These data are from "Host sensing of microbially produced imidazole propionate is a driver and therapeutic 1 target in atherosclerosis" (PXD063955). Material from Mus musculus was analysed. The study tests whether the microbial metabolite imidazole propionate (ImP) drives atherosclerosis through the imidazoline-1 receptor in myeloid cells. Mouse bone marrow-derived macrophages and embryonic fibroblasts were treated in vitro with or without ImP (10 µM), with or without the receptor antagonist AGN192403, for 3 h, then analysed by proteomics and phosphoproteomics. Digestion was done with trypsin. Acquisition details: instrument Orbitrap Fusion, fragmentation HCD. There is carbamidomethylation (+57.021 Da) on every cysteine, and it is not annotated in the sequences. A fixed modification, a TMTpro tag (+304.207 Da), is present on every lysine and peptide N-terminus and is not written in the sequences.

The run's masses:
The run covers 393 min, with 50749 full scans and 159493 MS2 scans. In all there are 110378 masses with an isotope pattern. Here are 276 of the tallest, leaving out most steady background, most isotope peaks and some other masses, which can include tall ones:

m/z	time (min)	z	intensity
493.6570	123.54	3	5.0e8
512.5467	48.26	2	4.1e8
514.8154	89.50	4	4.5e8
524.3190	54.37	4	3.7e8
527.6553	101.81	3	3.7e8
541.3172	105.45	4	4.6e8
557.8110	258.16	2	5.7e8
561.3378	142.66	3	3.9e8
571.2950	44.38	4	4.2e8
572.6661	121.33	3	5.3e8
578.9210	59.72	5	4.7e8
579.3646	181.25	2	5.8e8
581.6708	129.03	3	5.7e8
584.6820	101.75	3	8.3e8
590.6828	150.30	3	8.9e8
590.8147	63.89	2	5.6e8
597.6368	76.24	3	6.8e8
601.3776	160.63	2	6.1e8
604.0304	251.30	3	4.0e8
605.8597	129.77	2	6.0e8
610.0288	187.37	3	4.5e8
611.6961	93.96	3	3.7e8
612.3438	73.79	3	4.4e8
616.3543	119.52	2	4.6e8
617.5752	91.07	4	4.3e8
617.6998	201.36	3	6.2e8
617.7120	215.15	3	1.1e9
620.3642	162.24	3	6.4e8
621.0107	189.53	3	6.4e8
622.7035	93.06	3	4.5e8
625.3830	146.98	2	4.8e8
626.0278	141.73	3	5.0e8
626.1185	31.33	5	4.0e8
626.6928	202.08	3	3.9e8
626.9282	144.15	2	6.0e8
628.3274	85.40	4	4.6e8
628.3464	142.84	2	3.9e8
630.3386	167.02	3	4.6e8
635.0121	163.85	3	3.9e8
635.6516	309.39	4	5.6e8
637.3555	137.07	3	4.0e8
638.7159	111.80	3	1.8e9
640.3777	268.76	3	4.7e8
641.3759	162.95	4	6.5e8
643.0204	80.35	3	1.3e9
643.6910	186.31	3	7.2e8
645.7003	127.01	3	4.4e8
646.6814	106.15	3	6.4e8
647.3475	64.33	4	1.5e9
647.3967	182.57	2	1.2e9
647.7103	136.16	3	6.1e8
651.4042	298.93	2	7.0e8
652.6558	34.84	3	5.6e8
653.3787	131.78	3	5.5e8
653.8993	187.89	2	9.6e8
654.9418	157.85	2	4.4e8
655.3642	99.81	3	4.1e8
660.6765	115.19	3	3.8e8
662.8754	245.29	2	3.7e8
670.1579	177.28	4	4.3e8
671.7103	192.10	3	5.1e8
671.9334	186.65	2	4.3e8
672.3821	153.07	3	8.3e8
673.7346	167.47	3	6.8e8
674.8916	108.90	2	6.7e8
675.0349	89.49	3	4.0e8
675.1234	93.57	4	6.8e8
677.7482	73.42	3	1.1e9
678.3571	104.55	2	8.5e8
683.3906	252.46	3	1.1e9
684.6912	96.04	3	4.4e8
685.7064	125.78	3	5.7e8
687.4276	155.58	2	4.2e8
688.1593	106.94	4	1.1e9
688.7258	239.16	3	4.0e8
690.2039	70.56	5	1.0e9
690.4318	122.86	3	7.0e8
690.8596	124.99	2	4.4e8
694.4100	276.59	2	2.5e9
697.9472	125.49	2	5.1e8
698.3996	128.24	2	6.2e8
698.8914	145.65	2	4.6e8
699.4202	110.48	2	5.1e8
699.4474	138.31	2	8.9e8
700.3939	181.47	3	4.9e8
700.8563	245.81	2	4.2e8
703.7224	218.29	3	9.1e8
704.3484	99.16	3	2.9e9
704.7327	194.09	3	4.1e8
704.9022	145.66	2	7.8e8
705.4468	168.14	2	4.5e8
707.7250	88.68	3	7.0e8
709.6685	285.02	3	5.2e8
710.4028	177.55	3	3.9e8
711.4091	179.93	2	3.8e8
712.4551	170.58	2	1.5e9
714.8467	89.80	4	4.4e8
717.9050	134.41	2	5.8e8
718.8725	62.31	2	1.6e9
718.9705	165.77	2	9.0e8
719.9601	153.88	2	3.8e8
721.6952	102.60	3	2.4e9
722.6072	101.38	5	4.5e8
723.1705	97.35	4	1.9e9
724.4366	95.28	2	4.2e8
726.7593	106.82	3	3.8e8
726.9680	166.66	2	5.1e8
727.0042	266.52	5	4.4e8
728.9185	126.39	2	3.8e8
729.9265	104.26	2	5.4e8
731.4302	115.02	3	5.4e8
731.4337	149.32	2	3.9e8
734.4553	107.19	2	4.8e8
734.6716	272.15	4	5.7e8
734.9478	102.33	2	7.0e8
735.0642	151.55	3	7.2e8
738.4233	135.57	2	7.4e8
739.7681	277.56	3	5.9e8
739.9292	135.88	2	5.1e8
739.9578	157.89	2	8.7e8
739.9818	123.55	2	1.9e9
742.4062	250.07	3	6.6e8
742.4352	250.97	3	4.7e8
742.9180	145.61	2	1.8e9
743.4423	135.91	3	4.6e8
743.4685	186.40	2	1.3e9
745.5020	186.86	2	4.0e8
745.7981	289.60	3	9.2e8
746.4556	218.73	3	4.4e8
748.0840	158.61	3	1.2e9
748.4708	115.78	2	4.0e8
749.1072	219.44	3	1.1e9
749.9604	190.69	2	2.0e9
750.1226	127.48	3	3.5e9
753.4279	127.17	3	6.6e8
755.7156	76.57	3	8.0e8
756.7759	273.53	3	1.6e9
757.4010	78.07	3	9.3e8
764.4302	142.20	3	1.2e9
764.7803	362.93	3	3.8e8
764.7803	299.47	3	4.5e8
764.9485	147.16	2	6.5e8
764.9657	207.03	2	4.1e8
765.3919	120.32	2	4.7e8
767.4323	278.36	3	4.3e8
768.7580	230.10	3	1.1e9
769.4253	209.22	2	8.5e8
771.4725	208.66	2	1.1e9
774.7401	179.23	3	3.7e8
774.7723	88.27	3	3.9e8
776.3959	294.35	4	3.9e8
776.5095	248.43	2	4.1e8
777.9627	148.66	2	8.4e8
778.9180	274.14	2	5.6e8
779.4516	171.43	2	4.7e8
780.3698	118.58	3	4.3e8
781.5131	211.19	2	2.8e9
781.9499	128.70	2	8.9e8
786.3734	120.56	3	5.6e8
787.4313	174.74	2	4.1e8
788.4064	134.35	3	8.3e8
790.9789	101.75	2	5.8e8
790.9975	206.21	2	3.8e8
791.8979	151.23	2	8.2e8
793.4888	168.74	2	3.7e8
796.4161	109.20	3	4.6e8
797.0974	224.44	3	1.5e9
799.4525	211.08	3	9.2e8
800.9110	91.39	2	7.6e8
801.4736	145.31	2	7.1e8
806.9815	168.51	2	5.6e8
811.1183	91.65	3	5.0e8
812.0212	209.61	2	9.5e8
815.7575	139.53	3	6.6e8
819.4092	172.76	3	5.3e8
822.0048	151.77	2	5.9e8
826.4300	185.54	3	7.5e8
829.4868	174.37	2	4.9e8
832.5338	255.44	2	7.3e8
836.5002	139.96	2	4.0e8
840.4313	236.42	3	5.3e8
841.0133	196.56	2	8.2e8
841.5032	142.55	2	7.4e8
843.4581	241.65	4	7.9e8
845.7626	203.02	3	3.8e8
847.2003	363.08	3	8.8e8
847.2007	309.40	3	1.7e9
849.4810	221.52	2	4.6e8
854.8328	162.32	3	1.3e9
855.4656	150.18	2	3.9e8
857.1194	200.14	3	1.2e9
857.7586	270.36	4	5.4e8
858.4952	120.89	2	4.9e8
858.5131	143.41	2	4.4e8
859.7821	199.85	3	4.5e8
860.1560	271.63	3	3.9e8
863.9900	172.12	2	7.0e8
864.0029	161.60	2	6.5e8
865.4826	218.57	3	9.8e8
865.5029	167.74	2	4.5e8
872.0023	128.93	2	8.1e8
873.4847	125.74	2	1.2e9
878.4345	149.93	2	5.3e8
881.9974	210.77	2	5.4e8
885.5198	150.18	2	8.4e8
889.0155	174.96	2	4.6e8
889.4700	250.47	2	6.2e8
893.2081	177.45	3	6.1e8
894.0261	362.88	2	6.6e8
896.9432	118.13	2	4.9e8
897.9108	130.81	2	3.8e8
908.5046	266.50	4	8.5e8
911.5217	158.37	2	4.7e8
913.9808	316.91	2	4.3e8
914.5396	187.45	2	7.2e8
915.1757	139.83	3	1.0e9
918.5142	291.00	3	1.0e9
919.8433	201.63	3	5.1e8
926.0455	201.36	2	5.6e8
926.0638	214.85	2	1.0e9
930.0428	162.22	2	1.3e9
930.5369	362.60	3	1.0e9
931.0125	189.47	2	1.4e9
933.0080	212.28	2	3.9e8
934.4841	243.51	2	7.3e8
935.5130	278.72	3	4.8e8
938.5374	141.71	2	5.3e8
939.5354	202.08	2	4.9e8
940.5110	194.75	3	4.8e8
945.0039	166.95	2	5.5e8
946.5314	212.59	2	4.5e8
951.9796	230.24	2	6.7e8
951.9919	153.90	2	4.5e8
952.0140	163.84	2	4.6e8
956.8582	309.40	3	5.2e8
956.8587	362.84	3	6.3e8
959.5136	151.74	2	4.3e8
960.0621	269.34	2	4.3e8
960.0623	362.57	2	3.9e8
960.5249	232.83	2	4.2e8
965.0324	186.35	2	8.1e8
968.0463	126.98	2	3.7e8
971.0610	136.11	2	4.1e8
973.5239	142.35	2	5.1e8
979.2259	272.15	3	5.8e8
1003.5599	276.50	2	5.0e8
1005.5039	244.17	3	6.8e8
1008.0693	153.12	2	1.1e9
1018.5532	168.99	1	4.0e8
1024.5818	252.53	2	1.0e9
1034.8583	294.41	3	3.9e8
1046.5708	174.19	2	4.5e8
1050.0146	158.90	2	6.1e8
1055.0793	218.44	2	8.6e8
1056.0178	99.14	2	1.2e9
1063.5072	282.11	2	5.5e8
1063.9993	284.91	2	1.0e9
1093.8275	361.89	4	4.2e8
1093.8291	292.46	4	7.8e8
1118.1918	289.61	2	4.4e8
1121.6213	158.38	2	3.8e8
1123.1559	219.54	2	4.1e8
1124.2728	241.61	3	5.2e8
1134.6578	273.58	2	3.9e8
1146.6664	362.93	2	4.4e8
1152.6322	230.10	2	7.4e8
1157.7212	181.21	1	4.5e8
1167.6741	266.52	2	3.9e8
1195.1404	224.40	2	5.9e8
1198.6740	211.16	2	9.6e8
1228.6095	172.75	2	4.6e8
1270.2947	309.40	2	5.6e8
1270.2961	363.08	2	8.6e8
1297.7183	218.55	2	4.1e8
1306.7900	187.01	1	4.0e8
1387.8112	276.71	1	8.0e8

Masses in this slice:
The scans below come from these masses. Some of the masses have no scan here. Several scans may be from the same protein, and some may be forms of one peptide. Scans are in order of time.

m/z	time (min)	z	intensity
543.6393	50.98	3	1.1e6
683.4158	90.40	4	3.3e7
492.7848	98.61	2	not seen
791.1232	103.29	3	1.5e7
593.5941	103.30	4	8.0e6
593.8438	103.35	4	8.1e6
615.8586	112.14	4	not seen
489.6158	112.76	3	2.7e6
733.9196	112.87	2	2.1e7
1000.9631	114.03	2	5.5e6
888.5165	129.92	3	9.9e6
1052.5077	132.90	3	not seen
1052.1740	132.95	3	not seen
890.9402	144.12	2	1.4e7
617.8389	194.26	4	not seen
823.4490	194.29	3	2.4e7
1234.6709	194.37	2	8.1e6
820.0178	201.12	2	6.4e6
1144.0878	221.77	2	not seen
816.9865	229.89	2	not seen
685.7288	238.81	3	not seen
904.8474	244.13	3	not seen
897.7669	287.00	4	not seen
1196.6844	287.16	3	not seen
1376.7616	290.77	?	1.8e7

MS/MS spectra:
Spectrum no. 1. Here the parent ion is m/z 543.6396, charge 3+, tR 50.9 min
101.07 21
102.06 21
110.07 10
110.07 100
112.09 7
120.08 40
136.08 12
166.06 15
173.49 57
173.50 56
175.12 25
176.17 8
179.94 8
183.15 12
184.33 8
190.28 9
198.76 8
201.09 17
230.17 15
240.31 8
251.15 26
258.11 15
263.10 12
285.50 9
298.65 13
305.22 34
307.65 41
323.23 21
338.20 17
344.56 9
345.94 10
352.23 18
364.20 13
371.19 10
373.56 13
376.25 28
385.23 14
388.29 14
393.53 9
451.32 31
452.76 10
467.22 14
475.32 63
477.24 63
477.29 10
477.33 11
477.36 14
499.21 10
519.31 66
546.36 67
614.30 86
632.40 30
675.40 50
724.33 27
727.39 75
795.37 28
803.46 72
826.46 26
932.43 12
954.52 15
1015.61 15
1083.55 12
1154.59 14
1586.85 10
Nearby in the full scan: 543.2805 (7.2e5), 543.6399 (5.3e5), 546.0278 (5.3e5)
Sequences that fit:
- AVAEQVLHSQSR [99%]
From: OTU domain-containing protein 4 (Otud4, B2RRE7)
Fragment annotation: {"y(1)": 175.12, "y(4)": 477.24, "y(5)": 614.30, "y(5)^2+": 307.65, "y(6)": 727.39, "y(6)^2+": 364.20, "y(7)": 826.46, "y(8)": 954.52, "y(9)": 1083.55, "y(10)": 1154.59, "b(1)": 376.25, "b(2)": 475.32, "b(3)": 546.36, "b(4)": 675.40, "b(5)": 803.46, "b(7)": 1015.61, "y(5)-18^2+": 298.65, "int AE": 201.09, "int LH": 251.15, "int EQ": 258.11, "imm. Q": 101.07, "imm. E": 102.06, "imm. H": 110.07, "imm. R-17": 112.09, "intact tag": 305.22}

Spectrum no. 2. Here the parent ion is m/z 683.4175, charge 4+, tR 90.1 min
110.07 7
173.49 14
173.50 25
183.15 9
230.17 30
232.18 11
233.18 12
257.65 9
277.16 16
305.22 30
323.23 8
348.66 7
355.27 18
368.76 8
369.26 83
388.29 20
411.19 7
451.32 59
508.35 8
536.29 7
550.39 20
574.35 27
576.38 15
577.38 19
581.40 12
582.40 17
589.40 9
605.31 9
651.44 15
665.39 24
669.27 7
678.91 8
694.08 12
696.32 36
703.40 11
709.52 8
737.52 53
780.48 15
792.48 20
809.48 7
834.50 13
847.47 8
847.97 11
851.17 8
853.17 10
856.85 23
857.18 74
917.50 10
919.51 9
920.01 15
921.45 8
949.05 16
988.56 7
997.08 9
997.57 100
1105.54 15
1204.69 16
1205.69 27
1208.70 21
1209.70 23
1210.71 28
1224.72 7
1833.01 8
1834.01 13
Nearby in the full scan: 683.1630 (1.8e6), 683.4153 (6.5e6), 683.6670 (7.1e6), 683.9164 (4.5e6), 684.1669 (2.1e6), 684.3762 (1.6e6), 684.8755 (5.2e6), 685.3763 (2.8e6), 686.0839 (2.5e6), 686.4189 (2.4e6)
Sequences that fit:
- KPPTDEELKETVK [99%]
From: Protein DEK (Dek, Q7TNV0)
Fragment annotation: {"y(1)": 451.32, "y(2)": 550.39, "y(3)": 651.44, "y(4)": 780.48, "y(8)^2+": 792.48, "y(11)^2+": 949.05, "y(12)^2+": 997.57, "y(12)^3+": 665.39, "b(1)": 737.52, "b(1)^2+": 369.26, "b(5)^2+": 574.35, "b(7)^2+": 703.40, "b(10)^3+": 694.08, "y(12)-18^2+": 988.56, "a(1)": 709.52, "precursor-18^4+": 678.91, "int PPTD": 411.19, "int PPTDEE": 669.27, "intact tag": 305.22}

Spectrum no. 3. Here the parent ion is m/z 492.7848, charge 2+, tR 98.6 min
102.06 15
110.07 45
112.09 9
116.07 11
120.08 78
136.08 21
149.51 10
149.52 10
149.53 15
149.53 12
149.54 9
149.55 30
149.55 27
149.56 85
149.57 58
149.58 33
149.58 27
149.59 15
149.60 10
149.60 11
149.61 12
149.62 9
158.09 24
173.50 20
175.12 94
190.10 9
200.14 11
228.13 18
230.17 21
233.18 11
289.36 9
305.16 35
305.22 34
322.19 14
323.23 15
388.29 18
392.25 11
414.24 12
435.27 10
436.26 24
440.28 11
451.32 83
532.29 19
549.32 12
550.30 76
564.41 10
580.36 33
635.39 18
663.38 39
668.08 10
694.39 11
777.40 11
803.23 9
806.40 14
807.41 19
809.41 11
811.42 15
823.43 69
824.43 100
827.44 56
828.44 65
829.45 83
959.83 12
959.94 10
Sequences that fit: unknown

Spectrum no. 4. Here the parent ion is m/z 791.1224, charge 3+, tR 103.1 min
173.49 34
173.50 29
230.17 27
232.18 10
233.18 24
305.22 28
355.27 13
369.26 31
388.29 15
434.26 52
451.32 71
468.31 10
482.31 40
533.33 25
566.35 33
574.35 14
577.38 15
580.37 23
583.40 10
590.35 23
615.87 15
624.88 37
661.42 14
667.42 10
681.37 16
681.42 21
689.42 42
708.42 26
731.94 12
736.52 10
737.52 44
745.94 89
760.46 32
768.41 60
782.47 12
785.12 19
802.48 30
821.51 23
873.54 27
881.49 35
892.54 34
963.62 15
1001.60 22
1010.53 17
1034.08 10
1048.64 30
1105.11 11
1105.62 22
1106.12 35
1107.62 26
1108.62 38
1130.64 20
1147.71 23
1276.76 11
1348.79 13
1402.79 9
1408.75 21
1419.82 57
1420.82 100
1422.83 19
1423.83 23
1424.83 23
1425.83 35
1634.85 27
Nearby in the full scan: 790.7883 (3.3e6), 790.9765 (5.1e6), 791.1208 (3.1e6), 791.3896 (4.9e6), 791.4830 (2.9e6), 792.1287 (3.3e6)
Sequences that fit:
- KPEPSTLEISDDK [99%]
From: OTU domain-containing protein 4 (Otud4, B2RRE7)
Fragment annotation: {"y(1)": 451.32, "y(2)": 566.35, "y(3)": 681.37, "y(4)": 768.41, "y(5)": 881.49, "y(6)": 1010.53, "y(10)": 1408.75, "y(12)": 1634.85, "b(1)": 737.52, "b(1)^2+": 369.26, "b(3)": 963.62, "b(3)^2+": 482.31, "b(5)": 1147.71, "b(5)^2+": 574.35, "b(6)^2+": 624.88, "b(7)^2+": 681.42, "b(8)^2+": 745.94, "b(9)^2+": 802.48, "y(7)-18": 1105.62, "b(6)-18^2+": 615.87, "precursor-18^3+": 785.12, "intact tag": 305.22}
Likely co-fragmented peptide: EVGVALQEK [z=2] - b(2) 533.33, y(2) 580.37, b(3) 590.35, b(4) 689.42, y(3) 708.42, b(5) 760.46, y(4) 821.51, b(6) 873.54, y(5) 892.54, b(7) 1001.60, y(7) 1048.64, b(8) 1130.64

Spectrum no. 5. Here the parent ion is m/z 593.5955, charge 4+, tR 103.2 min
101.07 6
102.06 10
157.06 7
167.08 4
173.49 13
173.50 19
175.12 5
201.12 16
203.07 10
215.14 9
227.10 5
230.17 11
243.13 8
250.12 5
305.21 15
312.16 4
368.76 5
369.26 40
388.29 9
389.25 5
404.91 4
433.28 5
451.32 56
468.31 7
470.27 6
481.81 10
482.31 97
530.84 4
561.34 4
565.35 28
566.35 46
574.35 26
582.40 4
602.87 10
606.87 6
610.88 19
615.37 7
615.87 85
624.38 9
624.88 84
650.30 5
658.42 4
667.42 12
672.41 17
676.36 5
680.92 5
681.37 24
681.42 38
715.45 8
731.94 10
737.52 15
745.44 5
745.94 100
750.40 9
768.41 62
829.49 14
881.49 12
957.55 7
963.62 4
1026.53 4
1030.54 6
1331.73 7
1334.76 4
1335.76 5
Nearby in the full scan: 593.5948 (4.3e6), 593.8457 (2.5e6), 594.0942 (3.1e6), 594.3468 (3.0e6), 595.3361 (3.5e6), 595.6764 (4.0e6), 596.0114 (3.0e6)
The same neutral mass as scan 4, in a different charge state and at about the same time. Shared peaks include that scan's b(6)^2+, b(7)^2+, b(8)^2+, y(1), y(2), y(3), y(4) and y(5).
Sequences that fit:
- KPEPSTLEISDDK [99%]
From: OTU domain-containing protein 4 (Otud4, B2RRE7)
Fragment annotation: {"y(1)": 451.32, "y(2)": 566.35, "y(3)": 681.37, "y(4)": 768.41, "y(5)": 881.49, "b(1)": 737.52, "b(1)^2+": 369.26, "b(3)": 963.62, "b(3)^2+": 482.31, "b(4)^2+": 530.84, "b(5)^2+": 574.35, "b(6)^2+": 624.88, "b(7)^2+": 681.42, "b(8)^2+": 745.94, "y(4)-18": 750.40, "b(5)-18^2+": 565.35, "b(6)-18^2+": 615.87, "b(7)-18^2+": 672.41, "int IS": 201.12, "int SD": 203.07, "int TL": 215.14, "int PE": 227.10, "int LE": 243.13, "imm. E": 102.06, "intact tag": 305.21}

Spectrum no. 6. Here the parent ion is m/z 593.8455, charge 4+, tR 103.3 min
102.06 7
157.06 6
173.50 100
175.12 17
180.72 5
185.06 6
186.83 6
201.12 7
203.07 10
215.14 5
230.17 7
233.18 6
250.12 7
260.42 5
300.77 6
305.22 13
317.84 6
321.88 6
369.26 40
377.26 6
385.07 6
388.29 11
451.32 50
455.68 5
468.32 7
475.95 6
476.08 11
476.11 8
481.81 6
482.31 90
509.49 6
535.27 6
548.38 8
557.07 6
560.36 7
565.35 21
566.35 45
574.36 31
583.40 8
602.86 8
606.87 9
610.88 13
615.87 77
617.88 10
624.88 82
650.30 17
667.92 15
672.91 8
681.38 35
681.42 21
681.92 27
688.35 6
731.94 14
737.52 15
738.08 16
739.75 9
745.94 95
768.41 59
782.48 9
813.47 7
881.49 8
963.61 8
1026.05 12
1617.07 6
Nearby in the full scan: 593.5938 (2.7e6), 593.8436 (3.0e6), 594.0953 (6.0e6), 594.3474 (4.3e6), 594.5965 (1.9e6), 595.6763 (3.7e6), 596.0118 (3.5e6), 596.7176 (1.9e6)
Sequences that fit:
- KPEPSTLEISDDK at M+1 [99%]
From: OTU domain-containing protein 4 (Otud4, B2RRE7)
Fragment annotation: {"y(1)": 451.32, "y(2)": 566.35, "y(3)": 681.38, "y(4)": 768.41, "y(5)": 881.49, "b(1)": 737.52, "b(1)^2+": 369.26, "b(3)": 963.61, "b(3)^2+": 482.31, "b(5)^2+": 574.36, "b(6)^2+": 624.88, "b(7)^2+": 681.42, "b(8)^2+": 745.94, "b(5)-18^2+": 565.35, "b(6)-18^2+": 615.87, "int SD-18": 185.06, "int IS": 201.12, "int SD": 203.07, "int TL": 215.14, "imm. E": 102.06, "intact tag": 305.22, "b(7)^2+ M+1": 681.92}

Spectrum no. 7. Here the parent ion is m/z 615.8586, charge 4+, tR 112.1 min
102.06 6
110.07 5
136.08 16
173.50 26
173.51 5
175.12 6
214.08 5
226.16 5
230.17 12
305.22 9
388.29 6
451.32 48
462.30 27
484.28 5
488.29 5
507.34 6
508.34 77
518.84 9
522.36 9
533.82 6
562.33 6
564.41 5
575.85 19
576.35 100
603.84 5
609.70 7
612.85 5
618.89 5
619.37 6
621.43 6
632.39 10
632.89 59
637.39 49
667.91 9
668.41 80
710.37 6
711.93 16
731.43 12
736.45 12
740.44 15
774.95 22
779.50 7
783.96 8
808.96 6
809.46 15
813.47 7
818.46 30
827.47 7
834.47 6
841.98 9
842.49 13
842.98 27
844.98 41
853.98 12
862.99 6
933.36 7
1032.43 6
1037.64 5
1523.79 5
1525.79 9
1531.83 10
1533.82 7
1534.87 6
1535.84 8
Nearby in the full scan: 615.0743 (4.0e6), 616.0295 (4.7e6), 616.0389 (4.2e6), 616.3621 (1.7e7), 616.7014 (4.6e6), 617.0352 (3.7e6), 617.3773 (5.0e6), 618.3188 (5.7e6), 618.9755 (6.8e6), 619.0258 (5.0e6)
Sequences that fit:
- KADIDLASGSSAVEGK [99%]
From: OTU domain-containing protein 4 (Otud4, B2RRE7)
Fragment annotation: {"y(1)": 451.32, "y(1)^2+": 226.16, "y(2)": 508.34, "y(3)": 637.39, "y(4)": 736.45, "b(3)^2+": 462.30, "b(4)^2+": 518.84, "b(5)^2+": 576.35, "b(6)^2+": 632.89, "b(7)^2+": 668.41, "b(8)^2+": 711.93, "b(9)^2+": 740.44, "b(10)^2+": 783.96, "b(11)^2+": 827.47, "b(12)^2+": 862.99, "y(3)-18": 619.37, "b(9)-18^2+": 731.43, "b(10)-18^2+": 774.95, "b(11)-18^2+": 818.46, "b(12)-18^2+": 853.98, "imm. E": 102.06, "intact tag": 305.22}

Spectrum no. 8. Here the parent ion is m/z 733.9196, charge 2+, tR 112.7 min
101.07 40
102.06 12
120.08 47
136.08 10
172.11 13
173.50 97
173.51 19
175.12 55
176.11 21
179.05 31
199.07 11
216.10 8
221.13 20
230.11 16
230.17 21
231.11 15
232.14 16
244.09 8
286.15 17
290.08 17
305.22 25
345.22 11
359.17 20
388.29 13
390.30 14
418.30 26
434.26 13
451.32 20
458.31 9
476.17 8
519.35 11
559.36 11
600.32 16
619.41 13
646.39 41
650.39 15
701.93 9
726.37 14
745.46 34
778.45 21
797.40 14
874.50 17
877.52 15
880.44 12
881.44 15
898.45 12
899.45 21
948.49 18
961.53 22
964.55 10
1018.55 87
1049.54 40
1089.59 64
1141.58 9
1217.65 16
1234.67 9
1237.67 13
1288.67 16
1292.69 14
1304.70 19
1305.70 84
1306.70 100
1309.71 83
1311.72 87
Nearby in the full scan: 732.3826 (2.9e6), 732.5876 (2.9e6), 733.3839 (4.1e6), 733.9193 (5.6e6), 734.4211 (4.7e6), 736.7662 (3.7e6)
Sequences that fit:
- LTMQVSSLQR [90%]
From: Protein DEK (Dek, Q7TNV0)
Fragment annotation: {"y(1)": 175.12, "y(8)": 948.49, "y(9)": 1049.54, "b(1)": 418.30, "b(2)": 519.35, "b(3)": 650.39, "b(4)": 778.45, "b(5)": 877.52, "b(6)": 964.55, "y(2)-17": 286.15, "a(1)": 390.30, "imm. Q": 101.07, "intact tag": 305.22}

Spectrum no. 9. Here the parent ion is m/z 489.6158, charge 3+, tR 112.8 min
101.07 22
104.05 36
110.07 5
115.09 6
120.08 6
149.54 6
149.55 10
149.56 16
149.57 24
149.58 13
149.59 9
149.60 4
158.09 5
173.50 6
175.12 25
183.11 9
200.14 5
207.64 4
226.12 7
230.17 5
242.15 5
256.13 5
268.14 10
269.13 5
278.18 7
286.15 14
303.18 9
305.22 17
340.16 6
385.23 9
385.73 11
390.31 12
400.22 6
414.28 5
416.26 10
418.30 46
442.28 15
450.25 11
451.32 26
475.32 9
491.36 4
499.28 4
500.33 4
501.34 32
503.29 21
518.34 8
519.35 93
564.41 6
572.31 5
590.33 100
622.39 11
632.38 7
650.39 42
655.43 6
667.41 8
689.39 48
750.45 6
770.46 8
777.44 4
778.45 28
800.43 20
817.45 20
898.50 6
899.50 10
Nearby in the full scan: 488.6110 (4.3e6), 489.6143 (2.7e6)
The same neutral mass as scan 8, at another charge and at about the same time. Recurring here: that scan's b(1), b(2), b(3), b(4) and y(1).
Sequences that fit:
- LTMQVSSLQR [99%]
From: Protein DEK (Dek, Q7TNV0)
Fragment annotation: {"y(1)": 175.12, "y(2)": 303.18, "y(3)": 416.26, "y(4)": 503.29, "y(5)": 590.33, "y(6)": 689.39, "y(7)": 817.45, "b(1)": 418.30, "b(2)": 519.35, "b(3)": 650.39, "b(4)": 778.45, "y(1)-17": 158.09, "y(2)-17": 286.15, "y(5)-18": 572.31, "y(7)-17": 800.43, "y(7)-18^2+": 400.22, "b(2)-18": 501.34, "b(3)-18": 632.38, "a(1)": 390.31, "a(2)": 491.36, "a(3)": 622.39, "a(4)": 750.45, "int LQ": 242.15, "imm. Q": 101.07, "imm. M": 104.05, "intact tag": 305.22}

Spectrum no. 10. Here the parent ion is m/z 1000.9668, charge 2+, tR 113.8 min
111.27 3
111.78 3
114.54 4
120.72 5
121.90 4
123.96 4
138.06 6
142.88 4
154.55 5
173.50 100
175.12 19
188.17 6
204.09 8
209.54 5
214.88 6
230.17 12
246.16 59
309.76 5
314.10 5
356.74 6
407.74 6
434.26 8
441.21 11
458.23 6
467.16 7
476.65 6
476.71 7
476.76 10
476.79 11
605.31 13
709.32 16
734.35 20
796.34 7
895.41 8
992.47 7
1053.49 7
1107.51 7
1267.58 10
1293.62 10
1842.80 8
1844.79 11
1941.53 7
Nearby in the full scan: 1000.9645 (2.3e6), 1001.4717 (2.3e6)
Sequences that fit:
- ECDSVSAVDEFPDAR [99%]
From: OTU domain-containing protein 4 (Otud4, B2RRE7)
Fragment annotation: {"y(1)": 175.12, "y(2)": 246.16, "y(4)": 458.23, "y(5)": 605.31, "y(6)": 734.35, "b(1)": 434.26, "b(3)": 709.32, "b(4)": 796.34, "b(5)": 895.41, "b(7)": 1053.49, "b(9)": 1267.58, "y(4)-17": 441.21, "precursor-17^2+": 992.47}

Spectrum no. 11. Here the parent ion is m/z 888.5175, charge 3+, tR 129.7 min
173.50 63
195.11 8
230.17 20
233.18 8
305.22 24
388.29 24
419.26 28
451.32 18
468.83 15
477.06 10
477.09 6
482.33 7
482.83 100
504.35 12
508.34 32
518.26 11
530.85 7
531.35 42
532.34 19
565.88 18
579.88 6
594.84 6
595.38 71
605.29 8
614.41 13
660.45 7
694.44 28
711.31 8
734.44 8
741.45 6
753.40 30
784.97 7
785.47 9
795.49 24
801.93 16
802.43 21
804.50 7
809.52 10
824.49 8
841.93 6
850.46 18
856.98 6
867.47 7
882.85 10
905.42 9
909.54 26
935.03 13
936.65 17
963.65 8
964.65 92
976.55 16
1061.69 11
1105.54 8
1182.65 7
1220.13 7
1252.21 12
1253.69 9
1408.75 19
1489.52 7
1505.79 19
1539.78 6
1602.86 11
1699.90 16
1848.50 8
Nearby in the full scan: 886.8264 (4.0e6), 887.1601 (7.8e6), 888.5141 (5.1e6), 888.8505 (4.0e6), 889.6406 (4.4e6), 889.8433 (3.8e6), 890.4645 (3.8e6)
Sequences that fit:
- NLKPPPPESWNTVSGK [99%]
From: OTU domain-containing protein 4 (Otud4, B2RRE7)
Fragment annotation: {"y(1)": 451.32, "y(2)": 508.34, "y(3)": 595.38, "y(4)": 694.44, "y(5)": 795.49, "y(6)": 909.54, "y(8)": 1182.65, "y(10)": 1408.75, "y(11)": 1505.79, "y(11)^2+": 753.40, "y(12)": 1602.86, "y(12)^2+": 801.93, "y(13)": 1699.90, "y(13)^2+": 850.46, "b(1)": 419.26, "b(2)": 532.34, "b(3)": 964.65, "b(3)^2+": 482.83, "b(4)": 1061.69, "b(4)^2+": 531.35, "b(5)^2+": 579.88, "b(8)^2+": 741.45, "b(9)^2+": 784.97, "b(11)^2+": 935.03, "y(13)-17^2+": 841.93, "b(12)-18^2+": 976.55, "a(2)": 504.35, "a(3)": 936.65, "precursor-17^3+": 882.85, "int PP": 195.11, "int PPPPE": 518.26, "int PPPPES": 605.29, "int PPESWN": 711.31, "intact tag": 305.22, "b(9)^2+ M+1": 785.47, "y(12)^2+ M+1": 802.43}

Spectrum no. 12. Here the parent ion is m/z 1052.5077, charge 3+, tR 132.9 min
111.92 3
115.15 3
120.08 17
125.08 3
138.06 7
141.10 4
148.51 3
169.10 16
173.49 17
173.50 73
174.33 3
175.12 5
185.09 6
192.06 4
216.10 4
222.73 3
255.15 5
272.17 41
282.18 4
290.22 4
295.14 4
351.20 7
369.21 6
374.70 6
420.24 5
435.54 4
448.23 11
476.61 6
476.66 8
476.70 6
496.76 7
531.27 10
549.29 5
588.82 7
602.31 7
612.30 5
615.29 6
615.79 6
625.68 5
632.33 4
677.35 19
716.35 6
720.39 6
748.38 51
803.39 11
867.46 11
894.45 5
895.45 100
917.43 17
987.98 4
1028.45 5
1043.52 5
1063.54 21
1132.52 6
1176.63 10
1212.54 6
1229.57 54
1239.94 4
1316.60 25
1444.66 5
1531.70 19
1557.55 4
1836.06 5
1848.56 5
Sequences that fit:
- DEQAFPALSSSSVSQSPSQNSNACVPR at M+1 [99%]
From: OTU domain-containing protein 4 (Otud4, B2RRE7)
Fragment annotation: {"y(1)": 175.12, "y(2)": 272.17, "y(4)": 531.27, "y(5)": 602.31, "y(6)": 716.35, "y(7)": 803.39, "y(8)": 917.43, "y(10)": 1132.52, "y(11)": 1229.57, "y(11)^2+": 615.29, "y(12)": 1316.60, "y(13)": 1444.66, "y(14)": 1531.70, "b(1)": 420.24, "b(2)": 549.29, "b(3)": 677.35, "b(4)": 748.38, "b(5)": 895.45, "b(7)": 1063.54, "b(8)": 1176.63, "y(2)-17": 255.15, "y(9)-17": 1028.45, "y(11)-17": 1212.54, "a(4)": 720.39, "a(5)": 867.46, "int PA-28": 141.10, "int PA": 169.10, "int SP": 185.09, "int SQ": 216.10, "int PAL": 282.18, "int PALS": 369.21, "imm. F": 120.08, "y(11)^2+ M+1": 615.79}

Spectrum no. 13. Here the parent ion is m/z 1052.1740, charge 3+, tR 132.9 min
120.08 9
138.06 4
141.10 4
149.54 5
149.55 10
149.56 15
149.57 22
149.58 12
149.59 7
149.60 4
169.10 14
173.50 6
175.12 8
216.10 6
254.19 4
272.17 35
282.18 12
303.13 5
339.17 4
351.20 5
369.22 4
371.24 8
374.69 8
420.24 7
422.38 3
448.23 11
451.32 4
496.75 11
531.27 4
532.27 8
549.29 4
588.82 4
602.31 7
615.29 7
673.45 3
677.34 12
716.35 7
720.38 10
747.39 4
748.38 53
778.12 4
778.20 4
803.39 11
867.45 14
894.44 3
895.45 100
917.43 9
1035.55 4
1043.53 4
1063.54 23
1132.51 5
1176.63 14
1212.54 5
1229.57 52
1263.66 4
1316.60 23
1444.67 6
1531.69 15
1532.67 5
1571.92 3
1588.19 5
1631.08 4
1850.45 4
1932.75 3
Sequences that fit:
- DEQAFPALSSSSVSQSPSQNSNACVPR [99%]
From: OTU domain-containing protein 4 (Otud4, B2RRE7)
Fragment annotation: {"y(1)": 175.12, "y(2)": 272.17, "y(3)": 371.24, "y(4)": 531.27, "y(5)": 602.31, "y(6)": 716.35, "y(7)": 803.39, "y(8)": 917.43, "y(10)": 1132.51, "y(11)": 1229.57, "y(11)^2+": 615.29, "y(12)": 1316.60, "y(13)": 1444.67, "y(14)": 1531.69, "b(1)": 420.24, "b(2)": 549.29, "b(3)": 677.34, "b(4)": 748.38, "b(5)": 895.45, "b(7)": 1063.54, "b(8)": 1176.63, "b(9)": 1263.66, "y(11)-17": 1212.54, "a(4)": 720.38, "a(5)": 867.45, "a(7)": 1035.55, "int PA-28": 141.10, "int PA": 169.10, "int SQ": 216.10, "int PAL": 282.18, "int SQS": 303.13, "int PALS": 369.22, "imm. F": 120.08}

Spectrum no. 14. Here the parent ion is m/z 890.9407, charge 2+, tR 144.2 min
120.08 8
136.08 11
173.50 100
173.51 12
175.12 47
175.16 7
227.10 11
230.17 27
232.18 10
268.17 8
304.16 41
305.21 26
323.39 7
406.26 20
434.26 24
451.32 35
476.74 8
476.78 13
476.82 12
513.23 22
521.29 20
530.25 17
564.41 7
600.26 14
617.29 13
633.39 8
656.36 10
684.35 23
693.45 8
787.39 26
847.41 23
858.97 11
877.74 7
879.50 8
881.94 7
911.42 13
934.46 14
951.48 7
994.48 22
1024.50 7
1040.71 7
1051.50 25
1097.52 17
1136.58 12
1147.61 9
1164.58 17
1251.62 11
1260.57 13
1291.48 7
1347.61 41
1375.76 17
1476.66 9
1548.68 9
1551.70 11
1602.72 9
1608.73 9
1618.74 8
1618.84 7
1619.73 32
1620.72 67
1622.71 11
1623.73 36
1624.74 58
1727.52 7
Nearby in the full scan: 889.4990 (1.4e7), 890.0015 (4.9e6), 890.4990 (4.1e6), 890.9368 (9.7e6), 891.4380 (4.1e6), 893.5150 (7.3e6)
Sequences that fit:
- ESYYFGLSPEER [99%]
From: OTU domain-containing protein 4 (Otud4, B2RRE7)
Fragment annotation: {"y(1)": 175.12, "y(2)": 304.16, "y(4)": 530.25, "y(5)": 617.29, "y(7)": 787.39, "y(8)": 934.46, "y(9)": 1097.52, "y(11)": 1347.61, "b(1)": 434.26, "b(2)": 521.29, "b(3)": 684.35, "b(4)": 847.41, "b(5)": 994.48, "b(6)": 1051.50, "b(7)": 1164.58, "b(8)": 1251.62, "y(4)-17": 513.23, "y(5)-17": 600.26, "a(1)": 406.26, "a(3)": 656.36, "int PE": 227.10, "imm. F": 120.08, "imm. Y": 136.08, "intact tag": 305.21}

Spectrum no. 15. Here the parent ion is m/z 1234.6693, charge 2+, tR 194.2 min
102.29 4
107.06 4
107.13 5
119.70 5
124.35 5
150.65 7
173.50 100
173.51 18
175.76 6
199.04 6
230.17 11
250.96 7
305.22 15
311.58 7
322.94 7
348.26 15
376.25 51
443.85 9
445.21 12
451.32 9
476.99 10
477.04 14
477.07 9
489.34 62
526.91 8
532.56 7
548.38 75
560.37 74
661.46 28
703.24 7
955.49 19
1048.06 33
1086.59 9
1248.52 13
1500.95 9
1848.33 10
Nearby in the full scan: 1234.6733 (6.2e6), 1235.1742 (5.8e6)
Sequences that fit:
- AIAPPYSLCQTGEDLPK [90%]
From: OTU domain-containing protein 4 (Otud4, B2RRE7)
Fragment annotation: {"y(1)": 451.32, "y(2)": 548.38, "y(3)": 661.46, "b(1)": 376.25, "b(2)": 489.34, "b(3)": 560.37, "a(1)": 348.26, "int PPYS": 445.21, "intact tag": 305.22}

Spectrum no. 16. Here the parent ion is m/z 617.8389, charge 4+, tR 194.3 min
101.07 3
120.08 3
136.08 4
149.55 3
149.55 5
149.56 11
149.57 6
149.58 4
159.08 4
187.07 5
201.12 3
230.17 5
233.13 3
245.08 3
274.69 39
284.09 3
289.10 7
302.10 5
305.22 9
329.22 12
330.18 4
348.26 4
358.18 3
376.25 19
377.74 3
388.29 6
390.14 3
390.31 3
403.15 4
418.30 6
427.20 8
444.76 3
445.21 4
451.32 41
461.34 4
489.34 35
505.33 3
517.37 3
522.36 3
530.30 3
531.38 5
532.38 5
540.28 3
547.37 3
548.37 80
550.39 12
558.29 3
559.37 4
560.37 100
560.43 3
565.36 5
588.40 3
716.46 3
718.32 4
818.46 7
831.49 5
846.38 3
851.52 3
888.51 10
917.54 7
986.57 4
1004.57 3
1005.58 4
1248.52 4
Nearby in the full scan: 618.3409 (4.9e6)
Same neutral mass as scan 15, at another charge and at about the same time. Recurring here: that scan's b(1), b(2), b(3), y(1) and y(2).
Sequences that fit:
- AIAPPYSLCQTGEDLPK [90%]
From: OTU domain-containing protein 4 (Otud4, B2RRE7)
Fragment annotation: {"y(1)": 451.32, "y(2)": 548.37, "y(2)^2+": 274.69, "b(1)": 376.25, "b(2)": 489.34, "b(3)": 560.37, "b(6)": 917.54, "b(7)": 1004.57, "y(5)-17^2+": 444.76, "b(7)-18": 986.57, "a(1)": 348.26, "a(2)": 461.34, "a(3)": 532.38, "int TG": 159.08, "int GE": 187.07, "int SL": 201.12, "int ED": 245.08, "int GED-18": 284.09, "int CQ": 289.10, "int GED": 302.10, "int PPY": 358.18, "int CQT": 390.14, "int TGED": 403.15, "int PPYS": 445.21, "int PPYSL": 558.29, "int PPYSLC": 718.32, "imm. Q": 101.07, "imm. Y": 136.08, "intact tag": 305.22, "b(7) M+1": 1005.58}

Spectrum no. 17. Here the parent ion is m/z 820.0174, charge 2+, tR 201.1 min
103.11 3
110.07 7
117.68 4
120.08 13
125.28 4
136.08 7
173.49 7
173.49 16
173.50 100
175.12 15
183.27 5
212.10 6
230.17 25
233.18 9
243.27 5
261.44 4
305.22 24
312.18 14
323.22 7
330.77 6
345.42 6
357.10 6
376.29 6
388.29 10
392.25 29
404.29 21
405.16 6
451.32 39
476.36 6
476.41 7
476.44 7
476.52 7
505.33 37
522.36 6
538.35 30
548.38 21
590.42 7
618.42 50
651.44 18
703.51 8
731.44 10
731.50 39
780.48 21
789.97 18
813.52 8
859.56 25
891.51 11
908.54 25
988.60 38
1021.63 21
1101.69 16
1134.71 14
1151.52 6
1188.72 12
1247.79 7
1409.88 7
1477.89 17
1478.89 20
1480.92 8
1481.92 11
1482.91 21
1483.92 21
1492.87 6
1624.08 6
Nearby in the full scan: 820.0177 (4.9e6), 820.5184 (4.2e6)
Sequences that fit:
- SLLIQELSK [99%]
From: Mediator of RNA polymerase II transcription subunit 10 (Med10, Q9CXU0)
Fragment annotation: {"y(1)": 451.32, "y(2)": 538.35, "y(3)": 651.44, "y(4)": 780.48, "y(5)": 908.54, "y(6)": 1021.63, "y(7)": 1134.71, "y(8)": 1247.79, "b(1)": 392.25, "b(2)": 505.33, "b(3)": 618.42, "b(4)": 731.50, "b(5)": 859.56, "b(6)": 988.60, "b(7)": 1101.69, "b(8)": 1188.72, "y(5)-17": 891.51, "a(3)": 590.42, "a(4)": 703.51, "intact tag": 305.22}

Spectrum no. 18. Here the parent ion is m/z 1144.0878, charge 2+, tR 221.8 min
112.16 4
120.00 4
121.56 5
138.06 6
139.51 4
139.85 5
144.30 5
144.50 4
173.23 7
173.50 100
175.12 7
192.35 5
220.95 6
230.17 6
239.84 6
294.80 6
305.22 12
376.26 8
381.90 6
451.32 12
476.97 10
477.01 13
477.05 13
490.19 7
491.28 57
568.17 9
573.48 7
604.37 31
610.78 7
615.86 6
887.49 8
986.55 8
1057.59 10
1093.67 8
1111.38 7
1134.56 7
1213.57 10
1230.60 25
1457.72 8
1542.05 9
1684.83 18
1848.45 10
Sequences that fit:
- ADLPEGVAPPGLSPAEFCR [90%]
From: Mitochondrial Rho GTPase 2 (Rhot2, Q8JZN7)
Fragment annotation: {"y(1)": 175.12, "y(11)": 1230.60, "y(14)": 1457.72, "b(1)": 376.26, "b(2)": 491.28, "b(3)": 604.37, "b(6)": 887.49, "b(7)": 986.55, "b(8)": 1057.59, "y(11)-17": 1213.57, "intact tag": 305.22}

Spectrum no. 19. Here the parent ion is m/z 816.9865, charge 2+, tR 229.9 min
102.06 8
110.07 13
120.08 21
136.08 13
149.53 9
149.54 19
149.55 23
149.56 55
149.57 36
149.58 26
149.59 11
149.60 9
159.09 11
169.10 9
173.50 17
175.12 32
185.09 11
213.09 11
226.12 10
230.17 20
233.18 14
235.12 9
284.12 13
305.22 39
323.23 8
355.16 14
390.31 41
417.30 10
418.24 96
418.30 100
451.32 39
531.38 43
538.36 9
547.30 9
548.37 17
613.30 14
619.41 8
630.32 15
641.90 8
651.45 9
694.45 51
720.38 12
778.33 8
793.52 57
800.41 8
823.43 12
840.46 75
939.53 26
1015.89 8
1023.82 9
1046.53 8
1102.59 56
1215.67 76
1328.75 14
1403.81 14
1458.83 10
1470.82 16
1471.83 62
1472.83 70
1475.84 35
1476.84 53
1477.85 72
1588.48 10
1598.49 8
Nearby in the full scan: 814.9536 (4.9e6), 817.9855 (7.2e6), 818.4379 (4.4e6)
Sequences that fit:
- IIYVPLPDAATR [99%]
From: ATPase family gene 2 protein homolog A (Afg2a, Q3UMC0)
Fragment annotation: {"y(1)": 175.12, "y(4)": 418.24, "y(6)": 630.32, "y(8)": 840.46, "y(9)": 939.53, "y(10)": 1102.59, "y(11)": 1215.67, "b(1)": 418.30, "b(2)": 531.38, "b(3)": 694.45, "b(4)": 793.52, "y(6)-17": 613.30, "y(8)-17": 823.43, "a(1)": 390.31, "int PD-28": 185.09, "int PD": 213.09, "int PDA": 284.12, "int PDAA": 355.16, "imm. Y": 136.08, "intact tag": 305.22}

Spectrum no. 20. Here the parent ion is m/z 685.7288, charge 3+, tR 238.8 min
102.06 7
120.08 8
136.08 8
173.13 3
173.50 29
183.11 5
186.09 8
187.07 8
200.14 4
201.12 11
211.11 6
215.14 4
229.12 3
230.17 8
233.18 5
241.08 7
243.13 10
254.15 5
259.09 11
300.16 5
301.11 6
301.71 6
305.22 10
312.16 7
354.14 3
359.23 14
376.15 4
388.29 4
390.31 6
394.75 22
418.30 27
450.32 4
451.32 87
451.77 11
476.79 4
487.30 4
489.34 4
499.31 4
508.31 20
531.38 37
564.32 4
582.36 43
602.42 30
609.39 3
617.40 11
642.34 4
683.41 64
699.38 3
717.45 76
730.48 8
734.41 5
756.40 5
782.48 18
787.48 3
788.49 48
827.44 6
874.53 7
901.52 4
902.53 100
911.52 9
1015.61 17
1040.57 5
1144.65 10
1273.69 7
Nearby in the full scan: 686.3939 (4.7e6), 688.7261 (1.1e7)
Sequences that fit:
- LLADANLEEVTMK [99%]
From: Protein DEK (Dek, Q7TNV0)
Fragment annotation: {"y(1)": 451.32, "y(2)": 582.36, "y(3)": 683.41, "y(4)": 782.48, "y(5)": 911.52, "y(6)": 1040.57, "b(1)": 418.30, "b(2)": 531.38, "b(3)": 602.42, "b(4)": 717.45, "b(5)": 788.49, "b(6)": 902.53, "b(7)": 1015.61, "b(8)": 1144.65, "b(9)": 1273.69, "a(1)": 390.31, "a(6)": 874.53, "int VT-28": 173.13, "int VT-18": 183.11, "int AN": 186.09, "int AD": 187.07, "int VT": 201.12, "int EV-18": 211.11, "int LE-28": 215.14, "int EV": 229.12, "int EE-18": 241.08, "int LE": 243.13, "int EE": 259.09, "int LAD": 300.16, "int DAN": 301.11, "imm. E": 102.06, "intact tag": 305.22}

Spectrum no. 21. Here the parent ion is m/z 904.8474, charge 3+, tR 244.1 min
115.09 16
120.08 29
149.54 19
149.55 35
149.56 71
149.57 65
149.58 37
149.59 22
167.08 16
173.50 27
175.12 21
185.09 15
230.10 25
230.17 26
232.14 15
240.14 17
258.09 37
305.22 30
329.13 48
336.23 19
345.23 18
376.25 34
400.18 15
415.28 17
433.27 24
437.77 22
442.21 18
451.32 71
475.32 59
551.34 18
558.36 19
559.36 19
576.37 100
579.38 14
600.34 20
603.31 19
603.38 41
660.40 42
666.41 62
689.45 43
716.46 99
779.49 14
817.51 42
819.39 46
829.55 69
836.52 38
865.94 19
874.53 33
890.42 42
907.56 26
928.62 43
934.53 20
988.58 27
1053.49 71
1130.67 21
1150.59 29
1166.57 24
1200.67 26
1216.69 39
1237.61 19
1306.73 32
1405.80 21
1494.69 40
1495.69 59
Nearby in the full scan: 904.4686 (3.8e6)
Sequences that fit:
- QLGIIVSDFQPSSQAGLSQK at M+1 [99%]
From: Mediator of RNA polymerase II transcription subunit 10 (Med10, Q9CXU0)
Fragment annotation: {"y(1)": 451.32, "y(2)": 579.38, "y(3)": 666.41, "y(4)": 779.49, "y(5)": 836.52, "y(6)": 907.56, "y(10)": 1306.73, "b(1)": 433.27, "b(3)": 603.38, "b(4)": 716.46, "b(5)": 829.55, "b(6)": 928.62, "b(8)": 1130.67, "b(10)": 1405.80, "int QPSS": 400.18, "imm. F": 120.08, "intact tag": 305.22}

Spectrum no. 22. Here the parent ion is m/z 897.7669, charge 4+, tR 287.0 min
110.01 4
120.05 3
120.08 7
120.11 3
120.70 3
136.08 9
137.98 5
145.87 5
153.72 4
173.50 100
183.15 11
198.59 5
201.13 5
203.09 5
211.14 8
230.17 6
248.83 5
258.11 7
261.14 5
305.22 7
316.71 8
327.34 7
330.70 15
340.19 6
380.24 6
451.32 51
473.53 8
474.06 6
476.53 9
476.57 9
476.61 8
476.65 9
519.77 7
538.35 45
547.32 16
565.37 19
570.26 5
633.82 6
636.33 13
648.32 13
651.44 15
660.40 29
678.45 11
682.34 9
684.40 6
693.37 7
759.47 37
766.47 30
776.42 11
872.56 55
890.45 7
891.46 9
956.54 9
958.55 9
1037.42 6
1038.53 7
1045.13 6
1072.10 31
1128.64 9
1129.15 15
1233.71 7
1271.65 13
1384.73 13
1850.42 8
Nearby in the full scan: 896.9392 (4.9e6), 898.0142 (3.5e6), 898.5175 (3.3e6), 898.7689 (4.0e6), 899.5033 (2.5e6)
Sequences that fit:
- QNIVLPPDDKGELDLPLENLDLSK [90%]
From: OTU domain-containing protein 4 (Otud4, B2RRE7)
Fragment annotation: {"y(1)": 451.32, "y(2)": 538.35, "y(3)": 651.44, "y(4)": 766.47, "b(2)": 547.32, "b(3)": 660.40, "b(4)": 759.47, "b(5)": 872.56, "b(14)^2+": 1072.10, "b(15)^2+": 1128.64, "b(17)^2+": 1233.71, "int PLE": 340.19, "int PLENLD": 682.34, "intact tag": 305.22, "b(15)^2+ M+1": 1129.15}

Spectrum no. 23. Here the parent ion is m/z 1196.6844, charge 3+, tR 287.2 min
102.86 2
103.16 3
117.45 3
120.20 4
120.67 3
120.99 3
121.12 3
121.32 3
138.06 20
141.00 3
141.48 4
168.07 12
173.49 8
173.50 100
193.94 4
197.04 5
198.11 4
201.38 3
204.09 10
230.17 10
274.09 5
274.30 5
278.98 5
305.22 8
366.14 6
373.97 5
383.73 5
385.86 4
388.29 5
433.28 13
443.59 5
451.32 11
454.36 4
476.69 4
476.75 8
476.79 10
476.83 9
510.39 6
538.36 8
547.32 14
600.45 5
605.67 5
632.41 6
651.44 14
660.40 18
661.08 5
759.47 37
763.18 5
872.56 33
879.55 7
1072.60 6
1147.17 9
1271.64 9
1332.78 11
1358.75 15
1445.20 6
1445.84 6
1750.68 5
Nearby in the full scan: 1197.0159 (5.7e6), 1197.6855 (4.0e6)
The same neutral mass as scan 22, in a different charge state and at about the same time. Shared peaks include scan 22's b(2), b(3), b(4), b(5), y(1), y(2) and y(3).
Sequences that fit:
- QNIVLPPDDKGELDLPLENLDLSK [99%]
From: OTU domain-containing protein 4 (Otud4, B2RRE7)
Fragment annotation: {"y(1)": 451.32, "y(2)": 538.36, "y(3)": 651.44, "y(5)": 879.55, "y(9)": 1332.78, "y(19)^2+": 1358.75, "b(1)": 433.28, "b(2)": 547.32, "b(3)": 660.40, "b(4)": 759.47, "b(5)": 872.56, "a(3)": 632.41, "intact tag": 305.22}

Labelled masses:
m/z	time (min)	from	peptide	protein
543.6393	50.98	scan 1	AVAEQVLHSQSR	Otud4
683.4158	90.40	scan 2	KPPTDEELKETVK	Dek
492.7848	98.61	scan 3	unknown	-
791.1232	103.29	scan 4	KPEPSTLEISDDK	Otud4
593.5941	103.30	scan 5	KPEPSTLEISDDK	Otud4
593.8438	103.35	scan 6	KPEPSTLEISDDK at M+1	Otud4
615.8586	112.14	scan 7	KADIDLASGSSAVEGK	Otud4
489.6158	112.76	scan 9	LTMQVSSLQR	Dek
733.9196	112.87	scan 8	LTMQVSSLQR	Dek
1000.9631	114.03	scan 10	ECDSVSAVDEFPDAR	Otud4
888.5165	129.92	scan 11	NLKPPPPESWNTVSGK	Otud4
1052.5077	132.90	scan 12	DEQAFPALSSSSVSQSPSQNSNACVPR at M+1	Otud4
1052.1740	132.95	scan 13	DEQAFPALSSSSVSQSPSQNSNACVPR	Otud4
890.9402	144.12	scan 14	ESYYFGLSPEER	Otud4
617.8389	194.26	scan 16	AIAPPYSLCQTGEDLPK	Otud4
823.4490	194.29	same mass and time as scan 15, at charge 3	AIAPPYSLCQTGEDLPK	Otud4
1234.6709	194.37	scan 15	AIAPPYSLCQTGEDLPK	Otud4
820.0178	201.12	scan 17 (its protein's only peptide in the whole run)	SLLIQELSK	Med10 (rests on one peptide)
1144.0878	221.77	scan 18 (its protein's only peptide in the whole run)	ADLPEGVAPPGLSPAEFCR	Rhot2 (rests on one peptide)
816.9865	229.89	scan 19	IIYVPLPDAATR	Afg2a
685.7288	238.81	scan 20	LLADANLEEVTMK	Dek
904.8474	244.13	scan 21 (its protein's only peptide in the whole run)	QLGIIVSDFQPSSQAGLSQK at M+1	Med10 (rests on one peptide)
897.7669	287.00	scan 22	QNIVLPPDDKGELDLPLENLDLSK	Otud4
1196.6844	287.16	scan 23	QNIVLPPDDKGELDLPLENLDLSK	Otud4
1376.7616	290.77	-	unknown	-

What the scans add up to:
- Scans 1, 4, 5, 6, 7, 10, 11, 12, 13, 14, 15, 16, 22 and 23: 9 peptides of OTU domain-containing protein 4 (Otud4, B2RRE7). These scans cover residues 49-60, 327-342, 435-446, 465-491, 526-538, 673-689, 873-911 and 939-954 of its 1107 residues.
- Scans 2, 8, 9 and 20: 3 peptides of Protein DEK (Dek, Q7TNV0). These scans cover residues 70-79, 323-335 and 337-349 of its 380 residues.
- Scans 17 and 21: 2 peptides of Mediator of RNA polymerase II transcription subunit 10 (Med10, Q9CXU0). These scans cover residues 21-40 and 107-115 of its 135 residues.